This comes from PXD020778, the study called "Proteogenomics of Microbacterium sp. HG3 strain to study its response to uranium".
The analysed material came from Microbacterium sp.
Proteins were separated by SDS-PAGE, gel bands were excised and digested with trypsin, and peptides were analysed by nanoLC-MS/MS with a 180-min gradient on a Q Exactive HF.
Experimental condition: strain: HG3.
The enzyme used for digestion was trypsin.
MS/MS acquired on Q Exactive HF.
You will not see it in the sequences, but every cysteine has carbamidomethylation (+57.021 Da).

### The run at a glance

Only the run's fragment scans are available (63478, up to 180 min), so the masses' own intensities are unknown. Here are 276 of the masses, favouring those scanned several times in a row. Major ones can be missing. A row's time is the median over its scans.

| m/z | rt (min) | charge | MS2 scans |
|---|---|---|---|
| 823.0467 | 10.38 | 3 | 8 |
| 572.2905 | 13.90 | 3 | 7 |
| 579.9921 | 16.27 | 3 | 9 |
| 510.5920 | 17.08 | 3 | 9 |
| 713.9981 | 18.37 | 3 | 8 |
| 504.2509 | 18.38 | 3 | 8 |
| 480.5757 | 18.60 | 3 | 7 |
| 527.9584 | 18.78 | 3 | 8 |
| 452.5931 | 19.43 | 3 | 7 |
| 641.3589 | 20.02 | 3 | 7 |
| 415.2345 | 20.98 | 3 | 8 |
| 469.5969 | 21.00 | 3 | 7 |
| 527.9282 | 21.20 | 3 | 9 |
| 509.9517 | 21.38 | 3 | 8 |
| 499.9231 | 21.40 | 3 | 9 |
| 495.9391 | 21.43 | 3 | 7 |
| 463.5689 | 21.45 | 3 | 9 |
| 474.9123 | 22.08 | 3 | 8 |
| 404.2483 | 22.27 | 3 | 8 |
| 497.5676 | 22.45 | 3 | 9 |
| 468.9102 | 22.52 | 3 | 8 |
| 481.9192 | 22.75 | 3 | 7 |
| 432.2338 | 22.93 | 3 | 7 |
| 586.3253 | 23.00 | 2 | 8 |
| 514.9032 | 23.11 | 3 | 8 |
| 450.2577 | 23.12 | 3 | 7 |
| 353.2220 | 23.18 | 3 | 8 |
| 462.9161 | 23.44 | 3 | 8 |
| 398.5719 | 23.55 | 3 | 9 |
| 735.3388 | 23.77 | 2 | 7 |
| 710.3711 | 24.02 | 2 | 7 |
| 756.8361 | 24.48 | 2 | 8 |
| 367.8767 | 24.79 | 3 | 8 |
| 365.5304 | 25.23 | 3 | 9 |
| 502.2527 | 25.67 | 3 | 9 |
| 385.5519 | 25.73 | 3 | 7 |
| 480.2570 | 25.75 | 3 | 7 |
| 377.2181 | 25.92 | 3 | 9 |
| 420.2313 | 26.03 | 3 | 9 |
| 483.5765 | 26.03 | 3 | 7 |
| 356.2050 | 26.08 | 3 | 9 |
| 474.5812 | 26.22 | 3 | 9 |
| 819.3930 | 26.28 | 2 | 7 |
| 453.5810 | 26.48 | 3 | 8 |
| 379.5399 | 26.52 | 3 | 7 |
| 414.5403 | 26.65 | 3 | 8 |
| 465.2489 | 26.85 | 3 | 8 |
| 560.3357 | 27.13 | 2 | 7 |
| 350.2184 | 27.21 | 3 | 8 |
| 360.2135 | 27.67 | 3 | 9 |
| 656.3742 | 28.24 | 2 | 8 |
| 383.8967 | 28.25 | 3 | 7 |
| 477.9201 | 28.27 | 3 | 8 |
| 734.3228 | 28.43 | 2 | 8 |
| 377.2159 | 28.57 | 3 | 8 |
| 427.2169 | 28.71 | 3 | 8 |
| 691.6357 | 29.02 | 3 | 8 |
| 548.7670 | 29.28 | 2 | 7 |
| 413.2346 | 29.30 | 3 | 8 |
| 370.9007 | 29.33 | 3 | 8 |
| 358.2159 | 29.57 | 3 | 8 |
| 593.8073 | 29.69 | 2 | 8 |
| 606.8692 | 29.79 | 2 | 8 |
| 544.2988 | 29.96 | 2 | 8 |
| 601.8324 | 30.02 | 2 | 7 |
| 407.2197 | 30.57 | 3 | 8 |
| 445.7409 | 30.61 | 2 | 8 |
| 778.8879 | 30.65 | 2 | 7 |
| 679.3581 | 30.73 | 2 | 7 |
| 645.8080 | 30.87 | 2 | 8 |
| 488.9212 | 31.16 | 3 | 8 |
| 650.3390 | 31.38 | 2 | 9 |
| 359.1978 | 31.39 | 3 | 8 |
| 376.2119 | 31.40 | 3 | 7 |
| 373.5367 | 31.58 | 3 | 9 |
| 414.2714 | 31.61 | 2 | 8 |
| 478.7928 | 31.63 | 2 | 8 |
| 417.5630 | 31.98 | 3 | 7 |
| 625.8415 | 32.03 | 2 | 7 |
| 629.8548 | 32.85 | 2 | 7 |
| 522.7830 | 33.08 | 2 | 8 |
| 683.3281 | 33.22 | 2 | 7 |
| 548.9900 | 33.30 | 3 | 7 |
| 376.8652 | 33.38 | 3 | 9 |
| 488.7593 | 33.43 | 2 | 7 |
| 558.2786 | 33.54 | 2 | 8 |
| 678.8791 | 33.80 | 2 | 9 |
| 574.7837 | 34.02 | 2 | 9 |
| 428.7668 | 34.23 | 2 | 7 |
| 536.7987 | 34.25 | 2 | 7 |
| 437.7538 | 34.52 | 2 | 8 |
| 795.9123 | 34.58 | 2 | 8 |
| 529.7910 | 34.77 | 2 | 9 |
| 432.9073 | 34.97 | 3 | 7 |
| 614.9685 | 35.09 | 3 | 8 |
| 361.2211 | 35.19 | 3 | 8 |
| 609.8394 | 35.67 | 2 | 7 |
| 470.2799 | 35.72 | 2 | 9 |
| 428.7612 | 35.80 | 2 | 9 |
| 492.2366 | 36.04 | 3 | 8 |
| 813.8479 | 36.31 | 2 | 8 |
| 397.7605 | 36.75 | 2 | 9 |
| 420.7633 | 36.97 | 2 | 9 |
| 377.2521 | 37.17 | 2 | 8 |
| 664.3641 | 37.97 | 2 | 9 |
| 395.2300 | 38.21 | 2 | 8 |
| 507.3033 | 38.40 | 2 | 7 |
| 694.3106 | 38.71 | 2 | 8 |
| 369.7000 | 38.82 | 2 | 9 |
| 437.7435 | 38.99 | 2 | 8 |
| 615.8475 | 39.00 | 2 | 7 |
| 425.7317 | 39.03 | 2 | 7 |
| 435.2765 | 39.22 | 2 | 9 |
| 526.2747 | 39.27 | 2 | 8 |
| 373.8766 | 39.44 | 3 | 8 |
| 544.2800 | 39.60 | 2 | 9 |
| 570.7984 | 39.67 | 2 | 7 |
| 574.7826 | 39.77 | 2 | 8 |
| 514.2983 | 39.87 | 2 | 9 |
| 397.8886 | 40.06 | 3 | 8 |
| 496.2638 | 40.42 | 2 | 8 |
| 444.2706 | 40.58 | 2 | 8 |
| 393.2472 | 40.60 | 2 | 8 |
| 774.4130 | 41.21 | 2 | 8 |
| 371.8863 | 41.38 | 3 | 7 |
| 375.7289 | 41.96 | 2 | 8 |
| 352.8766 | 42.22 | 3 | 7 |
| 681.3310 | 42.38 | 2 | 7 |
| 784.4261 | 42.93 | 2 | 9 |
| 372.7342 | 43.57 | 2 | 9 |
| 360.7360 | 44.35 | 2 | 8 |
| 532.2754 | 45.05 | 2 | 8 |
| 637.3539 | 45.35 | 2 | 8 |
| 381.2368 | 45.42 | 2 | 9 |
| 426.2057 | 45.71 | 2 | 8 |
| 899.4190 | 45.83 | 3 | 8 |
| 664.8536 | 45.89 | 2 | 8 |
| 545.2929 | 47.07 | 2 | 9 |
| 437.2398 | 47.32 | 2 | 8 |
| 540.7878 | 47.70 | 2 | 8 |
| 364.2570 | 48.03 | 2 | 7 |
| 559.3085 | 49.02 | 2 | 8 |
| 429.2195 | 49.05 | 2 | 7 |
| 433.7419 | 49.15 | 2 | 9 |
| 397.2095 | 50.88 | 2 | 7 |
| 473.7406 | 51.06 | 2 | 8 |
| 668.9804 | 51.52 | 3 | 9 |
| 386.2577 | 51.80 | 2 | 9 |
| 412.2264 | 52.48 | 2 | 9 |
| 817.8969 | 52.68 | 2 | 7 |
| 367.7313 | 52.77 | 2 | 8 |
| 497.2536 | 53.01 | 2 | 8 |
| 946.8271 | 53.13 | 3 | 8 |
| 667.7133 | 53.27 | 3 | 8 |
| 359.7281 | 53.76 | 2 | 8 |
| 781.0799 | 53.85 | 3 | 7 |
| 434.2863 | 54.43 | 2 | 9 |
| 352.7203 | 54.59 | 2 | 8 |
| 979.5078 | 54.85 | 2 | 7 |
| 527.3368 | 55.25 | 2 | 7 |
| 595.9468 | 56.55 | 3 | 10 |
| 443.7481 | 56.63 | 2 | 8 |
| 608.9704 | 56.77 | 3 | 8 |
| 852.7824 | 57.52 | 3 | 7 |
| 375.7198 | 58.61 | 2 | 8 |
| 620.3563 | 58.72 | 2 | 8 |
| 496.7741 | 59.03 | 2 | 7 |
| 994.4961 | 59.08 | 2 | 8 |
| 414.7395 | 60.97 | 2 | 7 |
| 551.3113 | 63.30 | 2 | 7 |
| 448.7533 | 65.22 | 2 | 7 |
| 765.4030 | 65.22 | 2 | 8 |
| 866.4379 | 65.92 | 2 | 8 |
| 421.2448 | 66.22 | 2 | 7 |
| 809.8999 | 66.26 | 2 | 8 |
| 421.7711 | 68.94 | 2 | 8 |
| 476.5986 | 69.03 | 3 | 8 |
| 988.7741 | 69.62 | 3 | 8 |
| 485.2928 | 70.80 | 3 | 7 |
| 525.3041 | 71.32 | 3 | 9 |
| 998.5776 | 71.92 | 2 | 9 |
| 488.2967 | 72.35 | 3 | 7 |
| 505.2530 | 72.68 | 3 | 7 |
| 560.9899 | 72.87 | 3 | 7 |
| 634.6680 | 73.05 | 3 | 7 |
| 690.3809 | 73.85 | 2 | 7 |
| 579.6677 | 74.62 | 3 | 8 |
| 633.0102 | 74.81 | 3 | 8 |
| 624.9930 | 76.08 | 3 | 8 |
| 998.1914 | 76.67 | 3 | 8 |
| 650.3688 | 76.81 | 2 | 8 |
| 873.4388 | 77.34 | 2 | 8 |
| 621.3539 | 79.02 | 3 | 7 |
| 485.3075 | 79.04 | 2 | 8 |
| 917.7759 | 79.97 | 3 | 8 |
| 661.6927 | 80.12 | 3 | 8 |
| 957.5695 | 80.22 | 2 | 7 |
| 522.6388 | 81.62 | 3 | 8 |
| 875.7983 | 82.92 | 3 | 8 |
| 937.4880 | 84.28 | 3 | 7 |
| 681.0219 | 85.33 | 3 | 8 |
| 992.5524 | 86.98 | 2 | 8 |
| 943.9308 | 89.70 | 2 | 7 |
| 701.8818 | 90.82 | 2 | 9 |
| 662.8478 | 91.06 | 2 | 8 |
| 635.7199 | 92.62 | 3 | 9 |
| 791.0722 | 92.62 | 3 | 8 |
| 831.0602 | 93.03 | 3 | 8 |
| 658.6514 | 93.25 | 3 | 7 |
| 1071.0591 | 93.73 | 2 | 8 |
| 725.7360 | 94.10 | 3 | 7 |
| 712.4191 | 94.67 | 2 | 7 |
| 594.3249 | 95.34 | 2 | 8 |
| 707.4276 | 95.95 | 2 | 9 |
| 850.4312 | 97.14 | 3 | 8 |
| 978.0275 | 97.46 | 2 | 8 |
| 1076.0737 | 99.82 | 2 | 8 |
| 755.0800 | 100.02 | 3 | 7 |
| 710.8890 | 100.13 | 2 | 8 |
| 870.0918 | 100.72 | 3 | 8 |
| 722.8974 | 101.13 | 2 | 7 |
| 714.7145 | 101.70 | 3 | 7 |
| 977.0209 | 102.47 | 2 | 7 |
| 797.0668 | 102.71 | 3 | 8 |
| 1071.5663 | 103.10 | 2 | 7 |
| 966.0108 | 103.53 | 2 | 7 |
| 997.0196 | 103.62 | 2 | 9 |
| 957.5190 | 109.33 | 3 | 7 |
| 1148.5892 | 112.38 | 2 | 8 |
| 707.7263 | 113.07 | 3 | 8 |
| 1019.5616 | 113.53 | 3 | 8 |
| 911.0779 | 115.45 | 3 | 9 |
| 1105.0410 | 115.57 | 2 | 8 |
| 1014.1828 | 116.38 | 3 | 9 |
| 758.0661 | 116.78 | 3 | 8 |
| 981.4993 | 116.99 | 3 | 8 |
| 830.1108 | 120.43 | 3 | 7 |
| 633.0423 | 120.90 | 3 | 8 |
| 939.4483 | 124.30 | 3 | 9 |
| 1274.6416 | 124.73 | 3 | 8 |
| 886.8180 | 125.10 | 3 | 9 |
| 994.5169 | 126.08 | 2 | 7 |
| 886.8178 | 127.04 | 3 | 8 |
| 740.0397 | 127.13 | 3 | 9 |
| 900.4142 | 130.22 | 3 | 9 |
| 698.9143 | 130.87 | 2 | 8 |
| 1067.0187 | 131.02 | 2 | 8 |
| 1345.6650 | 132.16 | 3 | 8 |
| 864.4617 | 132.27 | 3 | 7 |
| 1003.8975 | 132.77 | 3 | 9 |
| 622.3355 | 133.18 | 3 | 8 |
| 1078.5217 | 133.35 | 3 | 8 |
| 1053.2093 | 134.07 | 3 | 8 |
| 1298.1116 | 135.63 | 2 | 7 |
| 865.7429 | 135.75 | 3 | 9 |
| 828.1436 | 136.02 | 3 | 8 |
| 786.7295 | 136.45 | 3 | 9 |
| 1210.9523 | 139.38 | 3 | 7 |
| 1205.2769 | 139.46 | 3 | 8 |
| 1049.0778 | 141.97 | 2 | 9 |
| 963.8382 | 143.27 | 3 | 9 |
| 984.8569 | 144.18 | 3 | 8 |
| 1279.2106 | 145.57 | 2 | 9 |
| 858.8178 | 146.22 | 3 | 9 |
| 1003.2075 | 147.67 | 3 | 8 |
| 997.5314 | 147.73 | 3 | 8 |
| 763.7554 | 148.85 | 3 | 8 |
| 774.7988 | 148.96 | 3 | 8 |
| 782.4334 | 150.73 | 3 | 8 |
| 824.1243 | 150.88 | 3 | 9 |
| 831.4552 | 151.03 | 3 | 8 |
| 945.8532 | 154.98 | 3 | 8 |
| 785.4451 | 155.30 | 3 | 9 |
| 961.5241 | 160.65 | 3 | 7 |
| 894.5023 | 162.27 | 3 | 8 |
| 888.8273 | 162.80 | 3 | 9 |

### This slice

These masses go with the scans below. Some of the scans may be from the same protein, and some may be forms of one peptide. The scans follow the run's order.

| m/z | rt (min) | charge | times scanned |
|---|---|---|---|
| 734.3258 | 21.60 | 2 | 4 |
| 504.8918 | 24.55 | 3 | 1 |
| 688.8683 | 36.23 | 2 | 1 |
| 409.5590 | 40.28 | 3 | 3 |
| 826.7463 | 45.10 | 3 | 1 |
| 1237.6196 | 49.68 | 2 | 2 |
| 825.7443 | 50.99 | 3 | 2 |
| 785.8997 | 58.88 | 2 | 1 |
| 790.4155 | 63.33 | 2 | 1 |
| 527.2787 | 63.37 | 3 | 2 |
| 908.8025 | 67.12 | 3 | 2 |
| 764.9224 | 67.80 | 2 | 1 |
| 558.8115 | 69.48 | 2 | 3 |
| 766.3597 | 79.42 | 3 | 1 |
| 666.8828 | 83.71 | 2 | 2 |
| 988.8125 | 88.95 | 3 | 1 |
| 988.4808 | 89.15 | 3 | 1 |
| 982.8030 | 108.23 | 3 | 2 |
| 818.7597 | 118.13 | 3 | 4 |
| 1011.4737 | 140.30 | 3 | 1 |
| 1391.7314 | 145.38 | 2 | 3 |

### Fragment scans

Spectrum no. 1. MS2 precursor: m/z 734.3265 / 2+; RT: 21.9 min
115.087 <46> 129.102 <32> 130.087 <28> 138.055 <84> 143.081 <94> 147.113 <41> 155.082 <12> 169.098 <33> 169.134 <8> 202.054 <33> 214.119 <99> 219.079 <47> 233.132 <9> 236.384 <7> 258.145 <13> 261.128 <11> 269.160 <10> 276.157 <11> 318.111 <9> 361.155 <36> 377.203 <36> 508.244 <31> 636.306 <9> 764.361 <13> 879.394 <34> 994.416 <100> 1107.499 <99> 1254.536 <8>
Suggested sequence: AAAM(ox)LDDQQMTEK
Match confidence: 0.99
What each peak is: 147.113: y1; 276.157: y2; 377.203: y3; 508.244: y4; 636.306: y5; 764.361: y6; 879.394: y7; 994.416: y8; 1107.499: y9; 1254.536: y10; 143.081: b2; 214.119: b3; 361.155: b4; 129.102: y1-H2O; 130.087: y1-NH3; 258.145: y2-H2O; 115.087: a2; 219.079: internal AM(ox); 233.132: internal M(ox)L-CO; 261.128: internal M(ox)L

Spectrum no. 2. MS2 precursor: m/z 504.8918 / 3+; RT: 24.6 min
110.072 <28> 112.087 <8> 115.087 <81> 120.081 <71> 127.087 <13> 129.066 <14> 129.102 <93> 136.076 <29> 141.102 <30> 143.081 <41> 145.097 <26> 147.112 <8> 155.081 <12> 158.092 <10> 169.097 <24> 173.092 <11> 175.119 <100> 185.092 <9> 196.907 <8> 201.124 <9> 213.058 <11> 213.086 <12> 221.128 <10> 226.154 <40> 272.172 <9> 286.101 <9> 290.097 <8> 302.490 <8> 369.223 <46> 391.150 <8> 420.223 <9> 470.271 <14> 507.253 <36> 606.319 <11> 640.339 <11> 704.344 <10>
Suggested sequence: AASSDTFESM(ox)TPPR
Match confidence: 0.90
From: Translational GTPase TypA (typA, A0ACD4B2Q7, Microbacterium maritypicum)
What each peak is: 175.119: y1; 272.172: y2; 369.223: y3; 470.271: y4; 704.344: y6; 143.081: b2; 158.092: y1-NH3; 640.339: y6-CH4SO; 115.087: a2; 290.097: internal SSD; 112.087: imm. R-NH3; 120.081: imm. F

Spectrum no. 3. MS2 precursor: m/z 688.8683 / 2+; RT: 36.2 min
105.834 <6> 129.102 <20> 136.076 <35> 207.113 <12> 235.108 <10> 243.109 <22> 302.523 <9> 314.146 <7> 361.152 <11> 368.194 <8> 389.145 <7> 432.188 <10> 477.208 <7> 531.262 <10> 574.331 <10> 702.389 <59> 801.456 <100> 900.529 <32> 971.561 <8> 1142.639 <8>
Suggested sequence: YAGNAVVGAAGTVAR
Match confidence: 0.90
What each peak is: 574.331: y6; 702.389: y8; 801.456: y9; 900.529: y10; 971.561: y11; 235.108: b2; 477.208: b5; 389.145: b4-NH3; 207.113: a2; 243.109: internal AGN; 314.146: internal AGNA; 136.076: imm. Y

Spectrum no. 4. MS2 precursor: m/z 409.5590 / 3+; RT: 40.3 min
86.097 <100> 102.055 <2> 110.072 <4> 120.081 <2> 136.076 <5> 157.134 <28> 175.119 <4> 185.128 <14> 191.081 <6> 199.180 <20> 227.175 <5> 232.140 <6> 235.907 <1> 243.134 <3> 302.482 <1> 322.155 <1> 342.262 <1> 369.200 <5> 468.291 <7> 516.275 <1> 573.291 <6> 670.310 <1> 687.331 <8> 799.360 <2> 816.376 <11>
Suggested sequence: ILALENGFHGR
Match confidence: 0.99
What each peak is: 175.119: y1; 232.140: y2; 369.200: y3; 516.275: y4; 573.291: y5; 687.331: y6; 816.376: y7; 227.175: b2; 670.310: y6-NH3; 199.180: a2; 157.134: internal LA-CO; 185.128: internal LA; 243.134: internal LE; 86.097: imm. L/I; 102.055: imm. E; 110.072: imm. H; 120.081: imm. F

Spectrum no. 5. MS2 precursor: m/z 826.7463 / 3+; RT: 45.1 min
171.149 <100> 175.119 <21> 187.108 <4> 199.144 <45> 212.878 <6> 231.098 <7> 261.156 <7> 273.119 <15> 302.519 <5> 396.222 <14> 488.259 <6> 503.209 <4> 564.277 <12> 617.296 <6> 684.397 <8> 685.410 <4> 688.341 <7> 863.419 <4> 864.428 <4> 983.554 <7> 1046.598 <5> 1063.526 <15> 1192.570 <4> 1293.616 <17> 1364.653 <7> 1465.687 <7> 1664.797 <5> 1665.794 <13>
Suggested sequence: VVSGQTEIAQTATEGW(kyn)KAENAQR
Match confidence: 0.85
Competing matches: another sequence or form (0.15)
What each peak is: 175.119: y1; 488.259: y4; 617.296: y5; 688.341: y6; 1063.526: y9; 1192.570: y10; 1293.616: y11; 1364.653: y12; 1664.797: y15; 199.144: b2; 171.149: a2; 187.108: internal VS; 231.098: internal TE; 273.119: internal SGQ

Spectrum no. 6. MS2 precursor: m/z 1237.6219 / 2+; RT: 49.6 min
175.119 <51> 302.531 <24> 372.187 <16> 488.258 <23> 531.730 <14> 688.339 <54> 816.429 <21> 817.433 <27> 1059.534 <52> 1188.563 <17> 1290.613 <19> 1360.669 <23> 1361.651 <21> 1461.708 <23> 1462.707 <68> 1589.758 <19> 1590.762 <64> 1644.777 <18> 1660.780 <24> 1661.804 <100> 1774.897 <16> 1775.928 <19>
Relative to scan 5, the neutral mass is about 3.99 Da lighter. Shared peaks include scan 5's y1, y4 and y6. Shifted by that mass: scan 5's y9 to 1059.534, y10 to 1188.563, y12 to 1360.669, y15 to 1660.780.
Suggested sequence: VVSGQTEIAQTATEGWKAENAQR
Match confidence: 0.90
What each peak is: 175.119: y1; 488.258: y4; 688.339: y6; 816.429: y7; 1059.534: y9; 1188.563: y10; 1360.669: y12; 1461.708: y13; 1589.758: y14; 1660.780: y15; 372.187: internal VSGQ

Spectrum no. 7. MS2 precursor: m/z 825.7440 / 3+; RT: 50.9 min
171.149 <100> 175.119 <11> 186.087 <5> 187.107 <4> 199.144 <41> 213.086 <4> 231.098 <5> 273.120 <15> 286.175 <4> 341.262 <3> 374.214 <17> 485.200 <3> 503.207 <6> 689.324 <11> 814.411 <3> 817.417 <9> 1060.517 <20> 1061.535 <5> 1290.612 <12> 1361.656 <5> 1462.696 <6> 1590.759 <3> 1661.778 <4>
Against scan 6, this peptide measures about 0.98 Da heavier. Recurring here: that scan's y1. Moved by the same mass: scan 6's y6 to 689.324, y7 to 817.417, y9 to 1060.517, y12 to 1361.656, y13 to 1462.696.
Suggested sequence: VVSGQTEIAQTATEGWKAEN(deam)AQR
Match confidence: 0.90
Competing matches: VVSGQTEIAQTATEGWKAENAQ(deam)R (0.05)
These differ only in where the modification sits.
What each peak is for the leading candidate: 175.119: y1; 374.214: y3; 689.324: y6; 817.417: y7; 1060.517: y9; 1290.612: y11; 1361.656: y12; 1462.696: y13; 1590.759: y14; 1661.778: y15; 199.144: b2; 286.175: b3; 171.149: a2; 186.087: internal GQ; 187.107: internal VS; 213.086: internal TE-H2O; 231.098: internal TE; 273.120: internal SGQ

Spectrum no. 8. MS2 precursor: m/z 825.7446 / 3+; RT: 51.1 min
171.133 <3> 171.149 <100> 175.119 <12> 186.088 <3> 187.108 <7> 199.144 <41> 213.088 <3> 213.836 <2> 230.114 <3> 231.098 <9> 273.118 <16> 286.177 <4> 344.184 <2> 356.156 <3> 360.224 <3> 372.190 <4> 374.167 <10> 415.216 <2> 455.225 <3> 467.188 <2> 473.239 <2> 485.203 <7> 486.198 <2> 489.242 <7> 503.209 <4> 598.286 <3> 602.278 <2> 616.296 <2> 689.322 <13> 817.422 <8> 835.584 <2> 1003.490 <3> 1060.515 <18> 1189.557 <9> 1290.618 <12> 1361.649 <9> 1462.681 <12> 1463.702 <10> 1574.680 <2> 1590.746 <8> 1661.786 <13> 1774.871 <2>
The same precursor as scan 7 and at about the same time. A modification may sit on another residue here, which would move the fragments between the two sites. The peaks in common include that scan's y6, y7, y9, y11, y12, y13, y14 and y15.
Suggested sequence: VVSGQTEIAQTATEGWKAENAQ(deam)R
Match confidence: 0.65
Competing matches: VVSGQTEIAQTATEGWKAEN(deam)AQR (0.35)
These differ only in where the modification sits.
What each peak is for the leading candidate: 175.119: y1; 489.242: y4; 689.322: y6; 817.422: y7; 1003.490: y8; 1060.515: y9; 1189.557: y10; 1290.618: y11; 1361.649: y12; 1462.681: y13; 1590.746: y14; 1661.786: y15; 1774.871: y16; 199.144: b2; 286.177: b3; 171.149: a2; 186.088: internal GQ; 187.108: internal VS; 213.088: internal TE-H2O; 230.114: internal QT; 231.098: internal TE; 273.118: internal SGQ; 344.184: internal TEI; 372.190: internal VSGQ; 374.167: internal SGQT; 415.216: internal TEIA

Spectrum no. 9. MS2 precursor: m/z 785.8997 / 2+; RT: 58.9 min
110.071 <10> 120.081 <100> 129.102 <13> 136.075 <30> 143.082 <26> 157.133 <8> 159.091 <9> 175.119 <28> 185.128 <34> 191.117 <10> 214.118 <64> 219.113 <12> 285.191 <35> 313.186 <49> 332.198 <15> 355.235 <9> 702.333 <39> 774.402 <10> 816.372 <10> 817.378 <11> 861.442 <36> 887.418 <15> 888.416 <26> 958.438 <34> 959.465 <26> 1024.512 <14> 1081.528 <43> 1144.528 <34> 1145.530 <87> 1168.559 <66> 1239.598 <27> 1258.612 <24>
Suggested sequence: LAFASGYSSAALQER
Match confidence: 0.99
What each peak is: 175.119: y1; 861.442: y8; 1024.512: y9; 1081.528: y10; 1168.559: y11; 1239.598: y12; 185.128: b2; 332.198: b3; 157.133: a2; 143.082: internal AA; 191.117: internal AF-CO; 219.113: internal AF; 313.186: internal ALQ; 120.081: imm. F; 136.075: imm. Y

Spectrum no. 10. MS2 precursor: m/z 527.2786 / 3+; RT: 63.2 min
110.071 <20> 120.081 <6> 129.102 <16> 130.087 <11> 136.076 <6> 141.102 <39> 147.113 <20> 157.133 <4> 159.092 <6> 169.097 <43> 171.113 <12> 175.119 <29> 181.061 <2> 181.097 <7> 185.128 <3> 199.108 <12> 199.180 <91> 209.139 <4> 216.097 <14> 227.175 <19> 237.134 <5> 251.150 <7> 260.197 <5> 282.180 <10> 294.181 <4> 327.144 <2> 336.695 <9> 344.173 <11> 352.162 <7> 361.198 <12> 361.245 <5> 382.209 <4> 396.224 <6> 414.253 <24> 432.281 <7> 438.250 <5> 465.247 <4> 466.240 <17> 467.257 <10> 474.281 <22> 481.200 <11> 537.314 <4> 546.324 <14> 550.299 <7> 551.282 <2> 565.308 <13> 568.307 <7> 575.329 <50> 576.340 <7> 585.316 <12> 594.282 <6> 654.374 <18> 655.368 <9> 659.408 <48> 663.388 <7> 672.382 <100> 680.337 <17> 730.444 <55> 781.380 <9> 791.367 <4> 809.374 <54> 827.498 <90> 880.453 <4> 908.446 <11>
Suggested sequence: SQIHVDEVPTIWR
Match confidence: 0.99
What each peak is: 175.119: y1; 361.198: y2; 474.281: y3; 575.329: y4; 672.382: y5; 336.695: y5(2+); 216.097: b2; 466.240: b4; 565.308: b5; 680.337: b6; 809.374: b7; 908.446: b8; 344.173: y2-NH3; 654.374: y5-H2O; 791.367: b7-H2O; 537.314: a5; 781.380: a7; 880.453: a8; 352.162: internal HVD; 465.247: internal IHVD; 481.200: internal HVDE; 110.071: imm. H; 159.092: imm. W

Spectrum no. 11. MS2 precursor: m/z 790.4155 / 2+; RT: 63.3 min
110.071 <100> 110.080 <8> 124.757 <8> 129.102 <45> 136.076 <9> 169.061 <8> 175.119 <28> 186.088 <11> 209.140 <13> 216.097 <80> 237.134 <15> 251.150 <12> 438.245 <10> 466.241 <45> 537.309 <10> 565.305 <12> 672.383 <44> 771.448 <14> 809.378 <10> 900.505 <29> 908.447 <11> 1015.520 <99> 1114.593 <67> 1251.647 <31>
Same neutral mass as scan 10, in a different charge state and at about the same time. Shared peaks include scan 10's b2, b4, b5, b7, b8, y1 and y5.
Suggested sequence: SQIHVDEVPTIWR
Match confidence: 0.99
What each peak is: 175.119: y1; 672.383: y5; 771.448: y6; 1015.520: y8; 1114.593: y9; 1251.647: y10; 216.097: b2; 466.241: b4; 565.305: b5; 809.378: b7; 908.447: b8; 438.245: a4; 209.140: internal HV-CO; 237.134: internal HV; 251.150: internal IH; 110.071: imm. H

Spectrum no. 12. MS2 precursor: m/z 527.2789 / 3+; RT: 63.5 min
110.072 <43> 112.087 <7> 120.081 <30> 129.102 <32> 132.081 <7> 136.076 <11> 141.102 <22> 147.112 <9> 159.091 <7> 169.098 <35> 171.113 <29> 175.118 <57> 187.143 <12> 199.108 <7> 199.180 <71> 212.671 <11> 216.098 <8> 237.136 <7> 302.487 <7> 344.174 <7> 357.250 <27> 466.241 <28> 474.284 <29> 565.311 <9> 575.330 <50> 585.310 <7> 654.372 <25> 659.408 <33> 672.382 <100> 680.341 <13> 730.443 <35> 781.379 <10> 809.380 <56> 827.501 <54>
The same precursor as scan 10 and at about the same time. The peaks in common include that scan's b4, b5, b6, b7, y1, y3, y4 and y5.
Suggested sequence: SQIHVDEVPTIWR
Match confidence: 0.99
What each peak is: 175.118: y1; 474.284: y3; 575.330: y4; 672.382: y5; 216.098: b2; 466.241: b4; 565.311: b5; 680.341: b6; 809.380: b7; 344.174: y2-NH3; 654.372: y5-H2O; 781.379: a7; 171.113: internal PT-CO; 199.108: internal PT; 237.136: internal HV; 110.072: imm. H; 112.087: imm. R-NH3; 159.091: imm. W

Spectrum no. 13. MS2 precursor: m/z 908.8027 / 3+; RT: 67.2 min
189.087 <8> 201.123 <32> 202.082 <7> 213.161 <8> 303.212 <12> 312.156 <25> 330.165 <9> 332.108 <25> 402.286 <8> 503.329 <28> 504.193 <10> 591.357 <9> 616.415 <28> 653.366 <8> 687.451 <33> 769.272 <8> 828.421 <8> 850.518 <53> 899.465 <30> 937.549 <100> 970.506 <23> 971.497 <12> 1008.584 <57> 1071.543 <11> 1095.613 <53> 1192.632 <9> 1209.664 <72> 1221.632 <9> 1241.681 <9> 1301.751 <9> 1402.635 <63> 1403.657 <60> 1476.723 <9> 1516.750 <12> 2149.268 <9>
Suggested sequence: ISELTHFAATSEDINSASYALTVKR
Match confidence: 0.99
What each peak is: 303.212: y2; 402.286: y3; 503.329: y4; 616.415: y5; 687.451: y6; 850.518: y7; 937.549: y8; 1008.584: y9; 1095.613: y10; 1209.664: y11; 201.123: b2; 330.165: b3; 828.421: b7; 899.465: b8; 970.506: b9; 1071.543: b10; 1402.635: b13; 1192.632: y11-NH3; 653.366: y12-NH3(2+); 312.156: b3-H2O; 189.087: internal TS; 202.082: internal NS; 332.108: internal SED

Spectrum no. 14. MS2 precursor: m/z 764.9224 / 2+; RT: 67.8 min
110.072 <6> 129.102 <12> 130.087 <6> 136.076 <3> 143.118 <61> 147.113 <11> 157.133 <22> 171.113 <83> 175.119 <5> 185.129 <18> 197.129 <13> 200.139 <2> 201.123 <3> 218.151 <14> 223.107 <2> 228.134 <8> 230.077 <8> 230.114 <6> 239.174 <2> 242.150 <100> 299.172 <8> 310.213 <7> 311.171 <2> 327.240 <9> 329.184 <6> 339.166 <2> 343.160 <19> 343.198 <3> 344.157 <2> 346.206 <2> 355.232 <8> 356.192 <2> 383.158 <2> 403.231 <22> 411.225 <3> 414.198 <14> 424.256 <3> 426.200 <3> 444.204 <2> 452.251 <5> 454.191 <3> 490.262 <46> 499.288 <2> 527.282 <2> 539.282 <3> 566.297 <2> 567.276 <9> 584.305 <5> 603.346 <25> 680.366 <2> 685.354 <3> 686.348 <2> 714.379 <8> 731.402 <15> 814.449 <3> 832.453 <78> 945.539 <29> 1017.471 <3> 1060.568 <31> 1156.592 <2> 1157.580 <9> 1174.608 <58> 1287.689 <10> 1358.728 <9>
Suggested sequence: GIALNDITQISGQAK
Match confidence: 0.99
What each peak is: 147.113: y1; 218.151: y2; 346.206: y3; 403.231: y4; 490.262: y5; 603.346: y6; 731.402: y7; 832.453: y8; 945.539: y9; 1060.568: y10; 1174.608: y11; 1287.689: y12; 1358.728: y13; 171.113: b2; 242.150: b3; 355.232: b4; 584.305: b6; 129.102: y1-H2O; 130.087: y1-NH3; 200.139: y2-H2O; 201.123: y2-NH3; 329.184: y3-NH3; 714.379: y7-NH3; 814.449: y8-H2O; 1156.592: y11-H2O; 1157.580: y11-NH3; 452.251: b5-NH3; 566.297: b6-H2O; 567.276: b6-NH3; 680.366: b7-NH3; 143.118: a2; 327.240: a4; 157.133: internal IA-CO; 185.129: internal IA; 228.134: internal LN; 230.077: internal ND; 230.114: internal TQ; 299.172: internal ALN; 343.160: internal LND; 343.198: internal ITQ; 344.157: internal SGQA; 414.198: internal ALND

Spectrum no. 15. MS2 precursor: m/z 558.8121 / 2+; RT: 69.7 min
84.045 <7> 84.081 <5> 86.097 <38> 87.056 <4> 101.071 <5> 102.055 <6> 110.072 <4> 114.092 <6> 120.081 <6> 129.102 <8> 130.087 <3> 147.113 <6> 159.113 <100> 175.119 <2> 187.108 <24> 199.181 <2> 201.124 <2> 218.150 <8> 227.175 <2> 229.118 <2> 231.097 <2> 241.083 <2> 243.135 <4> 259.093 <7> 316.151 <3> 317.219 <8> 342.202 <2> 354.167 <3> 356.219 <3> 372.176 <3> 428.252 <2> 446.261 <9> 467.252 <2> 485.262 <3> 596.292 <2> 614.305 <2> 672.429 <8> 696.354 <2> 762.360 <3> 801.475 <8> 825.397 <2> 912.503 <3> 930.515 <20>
Suggested sequence: SVEELLEVAK
Match confidence: 0.99
What each peak is: 147.113: y1; 218.150: y2; 317.219: y3; 446.261: y4; 672.429: y6; 801.475: y7; 930.515: y8; 187.108: b2; 316.151: b3; 129.102: y1-H2O; 130.087: y1-NH3; 201.124: y2-NH3; 428.252: y4-H2O; 912.503: y8-H2O; 159.113: a2; 199.181: internal LL-CO; 227.175: internal LL; 229.118: internal VE; 231.097: internal EE-CO; 241.083: internal EE-H2O; 243.135: internal EL; 259.093: internal EE; 342.202: internal LEV; 354.167: internal EEL-H2O; 356.219: internal ELL; 372.176: internal EEL; 485.262: internal EELL; 84.045: imm. E-H2O; 84.081: imm. K-NH3; 86.097: imm. L/I; 102.055: imm. E

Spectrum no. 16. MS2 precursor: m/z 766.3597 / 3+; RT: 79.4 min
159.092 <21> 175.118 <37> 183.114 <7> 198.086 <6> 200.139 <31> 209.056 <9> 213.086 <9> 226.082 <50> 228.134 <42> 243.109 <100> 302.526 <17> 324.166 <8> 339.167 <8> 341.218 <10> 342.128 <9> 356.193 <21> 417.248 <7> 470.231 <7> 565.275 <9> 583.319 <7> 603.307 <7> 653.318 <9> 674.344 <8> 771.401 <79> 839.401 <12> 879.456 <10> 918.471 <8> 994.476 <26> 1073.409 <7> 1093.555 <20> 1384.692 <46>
Suggested sequence: SVHLTDWPDEAQFPAADEIR
Match confidence: 0.90
What each peak is: 175.118: y1; 417.248: y3; 603.307: y5; 674.344: y6; 771.401: y7; 918.471: y8; 324.166: b3; 653.318: b6; 839.401: b7; 342.128: internal PDE; 159.092: imm. W
Further peaks fit a co-eluting peptide: NQINIIDTPGHVDFTVEVER [z=3] - 243.109: b2; 356.193: b3; 470.231: b4; 583.319: b5; 879.456: y7; 994.476: y8; 1093.555: y9

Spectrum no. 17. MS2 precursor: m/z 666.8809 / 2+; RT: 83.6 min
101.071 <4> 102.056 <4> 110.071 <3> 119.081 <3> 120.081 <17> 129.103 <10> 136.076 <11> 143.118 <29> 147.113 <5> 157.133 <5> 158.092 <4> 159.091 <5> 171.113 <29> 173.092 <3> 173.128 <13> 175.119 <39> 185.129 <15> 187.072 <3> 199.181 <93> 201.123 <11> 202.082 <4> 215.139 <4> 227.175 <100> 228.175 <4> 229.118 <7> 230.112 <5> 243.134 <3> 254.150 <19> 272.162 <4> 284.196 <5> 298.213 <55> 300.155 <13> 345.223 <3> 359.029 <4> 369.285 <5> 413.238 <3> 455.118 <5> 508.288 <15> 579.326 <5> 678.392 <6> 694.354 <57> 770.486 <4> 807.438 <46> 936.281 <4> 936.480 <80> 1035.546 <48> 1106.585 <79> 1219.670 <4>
Suggested sequence: LLAVELGEYGIR
Match confidence: 0.99
What each peak is: 175.119: y1; 345.223: y3; 508.288: y4; 694.354: y6; 807.438: y7; 936.480: y8; 1035.546: y9; 1106.585: y10; 1219.670: y11; 227.175: b2; 298.213: b3; 158.092: y1-NH3; 199.181: a2; 143.118: internal AV-CO; 157.133: internal LA-CO; 171.113: internal AV; 185.129: internal LA; 187.072: internal GE; 201.123: internal VE-CO; 215.139: internal EL-CO; 229.118: internal VE; 243.134: internal EL; 284.196: internal LAV; 300.155: internal AVE; 413.238: internal LAVE; 102.056: imm. E; 136.076: imm. Y

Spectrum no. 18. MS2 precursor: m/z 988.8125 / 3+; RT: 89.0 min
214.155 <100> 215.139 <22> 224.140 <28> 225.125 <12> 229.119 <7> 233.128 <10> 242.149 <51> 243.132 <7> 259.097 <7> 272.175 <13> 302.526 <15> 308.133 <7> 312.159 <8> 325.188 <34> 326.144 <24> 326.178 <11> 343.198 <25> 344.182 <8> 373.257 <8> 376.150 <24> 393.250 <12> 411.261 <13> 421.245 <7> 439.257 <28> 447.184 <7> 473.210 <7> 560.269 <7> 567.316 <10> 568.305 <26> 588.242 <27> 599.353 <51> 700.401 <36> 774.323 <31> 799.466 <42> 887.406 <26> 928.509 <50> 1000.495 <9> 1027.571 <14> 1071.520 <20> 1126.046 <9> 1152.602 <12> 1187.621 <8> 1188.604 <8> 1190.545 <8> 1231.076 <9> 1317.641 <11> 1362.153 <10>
Suggested sequence: no peptide assigned

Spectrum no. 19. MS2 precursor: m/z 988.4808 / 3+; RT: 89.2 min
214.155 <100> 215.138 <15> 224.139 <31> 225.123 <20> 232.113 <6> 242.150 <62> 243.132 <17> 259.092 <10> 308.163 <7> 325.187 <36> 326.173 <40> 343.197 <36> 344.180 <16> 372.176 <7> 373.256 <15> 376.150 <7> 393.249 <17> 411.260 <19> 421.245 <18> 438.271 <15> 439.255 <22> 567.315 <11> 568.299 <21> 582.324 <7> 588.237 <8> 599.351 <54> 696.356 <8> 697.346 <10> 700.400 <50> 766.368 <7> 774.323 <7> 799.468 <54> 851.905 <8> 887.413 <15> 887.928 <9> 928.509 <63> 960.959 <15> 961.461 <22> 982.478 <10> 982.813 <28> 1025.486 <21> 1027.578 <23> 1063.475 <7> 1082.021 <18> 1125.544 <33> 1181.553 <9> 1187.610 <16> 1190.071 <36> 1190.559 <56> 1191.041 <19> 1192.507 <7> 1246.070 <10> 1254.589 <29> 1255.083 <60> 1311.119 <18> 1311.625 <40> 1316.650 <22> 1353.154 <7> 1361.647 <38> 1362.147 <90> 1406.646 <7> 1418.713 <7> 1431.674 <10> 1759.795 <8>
Suggested sequence: QLTLEESLEFARDDECVEVTPEVVR
Match confidence: 0.99
From: Translational GTPase TypA (typA, A0ACD4B2Q7, Microbacterium maritypicum)
What each peak is: 373.256: y3; 599.351: y5; 700.400: y6; 799.468: y7; 928.509: y8; 1027.578: y9; 1187.610: y10; 1316.650: y11; 1431.674: y12; 851.905: y14(2+); 960.959: y16(2+); 1025.486: y17(2+); 1082.021: y18(2+); 1125.544: y19(2+); 1190.071: y20(2+); 1254.589: y21(2+); 1311.119: y22(2+); 1361.647: y23(2+); 242.150: b2; 343.197: b3; 582.324: y5-NH3; 1181.553: y20-NH3(2+); 1246.070: y21-NH3(2+); 224.139: b2-H2O; 225.123: b2-NH3; 325.187: b3-H2O; 326.173: b3-NH3; 438.271: b4-H2O; 439.255: b4-NH3; 567.315: b5-H2O; 568.299: b5-NH3; 696.356: b6-H2O; 697.346: b6-NH3; 1759.795: b15-NH3; 214.155: a2; 982.478: parent-H2O(3+); 982.813: parent-NH3(3+); 215.138: internal LT; 243.132: internal LE; 259.092: internal EE; 344.180: internal TLE; 372.176: internal LEE; 961.461: y16(2+) 13C; 1255.083: y21(2+) 13C; 1311.625: y22(2+) 13C; 1362.147: y23(2+) 13C

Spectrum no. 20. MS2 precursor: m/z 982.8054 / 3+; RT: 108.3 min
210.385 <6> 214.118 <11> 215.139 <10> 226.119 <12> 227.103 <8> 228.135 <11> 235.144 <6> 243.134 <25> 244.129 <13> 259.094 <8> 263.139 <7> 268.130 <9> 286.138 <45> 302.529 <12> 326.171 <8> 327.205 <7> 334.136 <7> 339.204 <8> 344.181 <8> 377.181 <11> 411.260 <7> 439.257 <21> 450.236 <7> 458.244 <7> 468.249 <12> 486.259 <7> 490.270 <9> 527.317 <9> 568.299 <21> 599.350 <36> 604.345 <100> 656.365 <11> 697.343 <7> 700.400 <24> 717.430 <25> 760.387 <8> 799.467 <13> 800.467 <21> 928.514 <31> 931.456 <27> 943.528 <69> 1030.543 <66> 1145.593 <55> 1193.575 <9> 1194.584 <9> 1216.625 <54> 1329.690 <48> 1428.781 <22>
Compared with scan 19, the neutral mass is about 17.03 Da lighter. Shared peaks include scan 19's y5, y6, y7 and y8. Moved by the same mass: that scan's b3 to 326.171.
Suggested sequence: (pyro)-QLTLEESLEFARDDECVEVTPEVVR
Match confidence: 0.90
From: Translational GTPase TypA (typA, A0ACD4B2Q7, Microbacterium maritypicum)
What each peak is: 599.350: y5; 700.400: y6; 799.467: y7; 928.514: y8; 326.171: b3; 439.257: b4; 568.299: b5; 697.343: b6; 411.260: a4

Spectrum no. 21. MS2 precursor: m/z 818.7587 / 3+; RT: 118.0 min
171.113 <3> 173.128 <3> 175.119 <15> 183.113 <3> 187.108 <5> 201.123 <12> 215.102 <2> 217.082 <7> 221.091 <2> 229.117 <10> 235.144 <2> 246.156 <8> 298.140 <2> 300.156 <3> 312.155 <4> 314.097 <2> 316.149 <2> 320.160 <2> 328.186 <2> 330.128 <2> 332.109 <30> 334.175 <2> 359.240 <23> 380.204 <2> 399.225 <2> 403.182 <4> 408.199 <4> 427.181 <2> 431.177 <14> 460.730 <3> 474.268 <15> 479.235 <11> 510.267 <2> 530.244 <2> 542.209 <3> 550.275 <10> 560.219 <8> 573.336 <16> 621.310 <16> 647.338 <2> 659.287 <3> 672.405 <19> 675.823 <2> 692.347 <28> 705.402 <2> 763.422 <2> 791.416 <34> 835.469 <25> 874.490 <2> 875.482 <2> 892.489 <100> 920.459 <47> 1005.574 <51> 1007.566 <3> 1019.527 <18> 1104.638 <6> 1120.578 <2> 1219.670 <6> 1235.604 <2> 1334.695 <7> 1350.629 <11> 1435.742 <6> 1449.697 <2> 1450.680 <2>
Suggested sequence: AAQHAAAAVEVTDDVLGYVVDLAR
Match confidence: 0.99
What each peak is: 175.119: y1; 246.156: y2; 359.240: y3; 474.268: y4; 573.336: y5; 672.405: y6; 835.469: y7; 892.489: y8; 1005.574: y9; 1104.638: y10; 1219.670: y11; 1334.695: y12; 1435.742: y13; 408.199: b4; 479.235: b5; 550.275: b6; 621.310: b7; 692.347: b8; 791.416: b9; 920.459: b10; 460.730: b10(2+); 1019.527: b11; 510.267: b11(2+); 1120.578: b12; 1235.604: b13; 1350.629: b14; 675.823: b14(2+); 1449.697: b15; 380.204: a4; 763.422: a9; 171.113: internal AV; 173.128: internal VT-CO; 183.113: internal VT-H2O; 187.108: internal DV-CO; 201.123: internal VT; 215.102: internal DV; 217.082: internal TD; 221.091: internal GY; 229.117: internal VE; 298.140: internal VTD-H2O; 300.156: internal AVE; 314.097: internal TDD-H2O; 316.149: internal VTD; 320.160: internal GYV; 328.186: internal VEV; 330.128: internal DDV; 332.109: internal TDD; 334.175: internal LGY; 399.225: internal AVEV; 431.177: internal VTDD

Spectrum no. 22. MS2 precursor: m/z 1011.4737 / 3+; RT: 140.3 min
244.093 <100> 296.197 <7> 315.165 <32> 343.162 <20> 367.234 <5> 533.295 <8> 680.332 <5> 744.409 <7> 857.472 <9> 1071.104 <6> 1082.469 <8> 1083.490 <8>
Suggested sequence: DAGVPVVAFTELLEDGSSYSEWM(ox)SDAIK
Match confidence: 0.60
Competing matches: another sequence or form (0.40)
What each peak is: 533.295: y5; 680.332: y6; 244.093: b3; 343.162: b4; 315.165: a4; 296.197: internal VPV; 367.234: internal PVVA

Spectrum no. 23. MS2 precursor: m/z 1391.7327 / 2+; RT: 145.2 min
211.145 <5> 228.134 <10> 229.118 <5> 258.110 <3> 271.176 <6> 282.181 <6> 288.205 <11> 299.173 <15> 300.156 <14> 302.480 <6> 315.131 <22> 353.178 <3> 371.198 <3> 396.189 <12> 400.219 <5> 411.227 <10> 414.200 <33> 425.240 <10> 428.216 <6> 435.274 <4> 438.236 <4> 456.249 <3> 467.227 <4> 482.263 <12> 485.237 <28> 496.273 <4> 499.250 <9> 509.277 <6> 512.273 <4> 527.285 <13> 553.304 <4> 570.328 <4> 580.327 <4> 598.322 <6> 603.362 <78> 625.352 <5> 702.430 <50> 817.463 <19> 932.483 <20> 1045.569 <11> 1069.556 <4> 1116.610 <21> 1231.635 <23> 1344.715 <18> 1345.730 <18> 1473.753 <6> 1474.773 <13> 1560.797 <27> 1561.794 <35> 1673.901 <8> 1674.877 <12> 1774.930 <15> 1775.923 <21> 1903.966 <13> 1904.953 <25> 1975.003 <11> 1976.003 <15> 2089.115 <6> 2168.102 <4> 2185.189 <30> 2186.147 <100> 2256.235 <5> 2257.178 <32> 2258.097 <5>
Suggested sequence: IDAAGVAPLAETLSEIDAIDDVPAFLR
Match confidence: 0.99
What each peak is: 288.205: y2; 435.274: y3; 603.362: y5; 702.430: y6; 817.463: y7; 932.483: y8; 1045.569: y9; 1116.610: y10; 1231.635: y11; 1344.715: y12; 1473.753: y13; 1560.797: y14; 1673.901: y15; 1774.930: y16; 1903.966: y17; 1975.003: y18; 229.118: b2; 300.156: b3; 371.198: b4; 428.216: b5; 527.285: b6; 598.322: b7; 271.176: y2-NH3; 2168.102: y20-NH3; 353.178: b4-H2O; 509.277: b6-H2O; 400.219: a5; 570.328: a7; 211.145: internal PL; 228.134: internal AGV; 258.110: internal DAA; 282.181: internal APL; 299.173: internal AAGV; 315.131: internal DAAG; 411.227: internal PLAE; 512.273: internal PLAET; 1345.730: y12 13C; 1561.794: y14 13C; 1775.923: y16 13C; 1976.003: y18 13C

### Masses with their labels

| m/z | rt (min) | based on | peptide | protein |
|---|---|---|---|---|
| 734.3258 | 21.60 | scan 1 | AAAM(ox)LDDQQMTEK | - |
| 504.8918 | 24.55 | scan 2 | AASSDTFESM(ox)TPPR | typA |
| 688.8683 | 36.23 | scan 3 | YAGNAVVGAAGTVAR | - |
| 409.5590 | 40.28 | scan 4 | ILALENGFHGR | - |
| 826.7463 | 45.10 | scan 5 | VVSGQTEIAQTATEGW(kyn)KAENAQR | - |
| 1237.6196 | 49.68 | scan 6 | VVSGQTEIAQTATEGWKAENAQR | - |
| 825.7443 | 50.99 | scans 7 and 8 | VVSGQTEIAQTATEGWKAEN(deam)AQR (site uncertain) | - |
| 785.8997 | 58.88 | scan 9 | LAFASGYSSAALQER | - |
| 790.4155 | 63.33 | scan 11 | SQIHVDEVPTIWR | - |
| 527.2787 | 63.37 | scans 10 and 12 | SQIHVDEVPTIWR | - |
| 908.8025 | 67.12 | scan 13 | ISELTHFAATSEDINSASYALTVKR | - |
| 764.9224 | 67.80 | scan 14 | GIALNDITQISGQAK | - |
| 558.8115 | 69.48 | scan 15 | SVEELLEVAK | - |
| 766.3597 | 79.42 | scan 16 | SVHLTDWPDEAQFPAADEIR | - |
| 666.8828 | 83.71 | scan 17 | LLAVELGEYGIR | - |
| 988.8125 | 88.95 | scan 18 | not assigned | - |
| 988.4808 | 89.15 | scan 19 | QLTLEESLEFARDDECVEVTPEVVR | typA |
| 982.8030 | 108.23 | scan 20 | (pyro)-QLTLEESLEFARDDECVEVTPEVVR | typA |
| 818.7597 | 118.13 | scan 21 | AAQHAAAAVEVTDDVLGYVVDLAR | - |
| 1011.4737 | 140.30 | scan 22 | DAGVPVVAFTELLEDGSSYSEWM(ox)SDAIK (uncertain) | - |
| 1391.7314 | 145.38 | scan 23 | IDAAGVAPLAETLSEIDAIDDVPAFLR | - |

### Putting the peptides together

- Scans 2, 19 and 20: 2 peptides of Translational GTPase TypA (typA, A0ACD4B2Q7, Microbacterium maritypicum). These scans cover residues 574-612 of its 637 residues.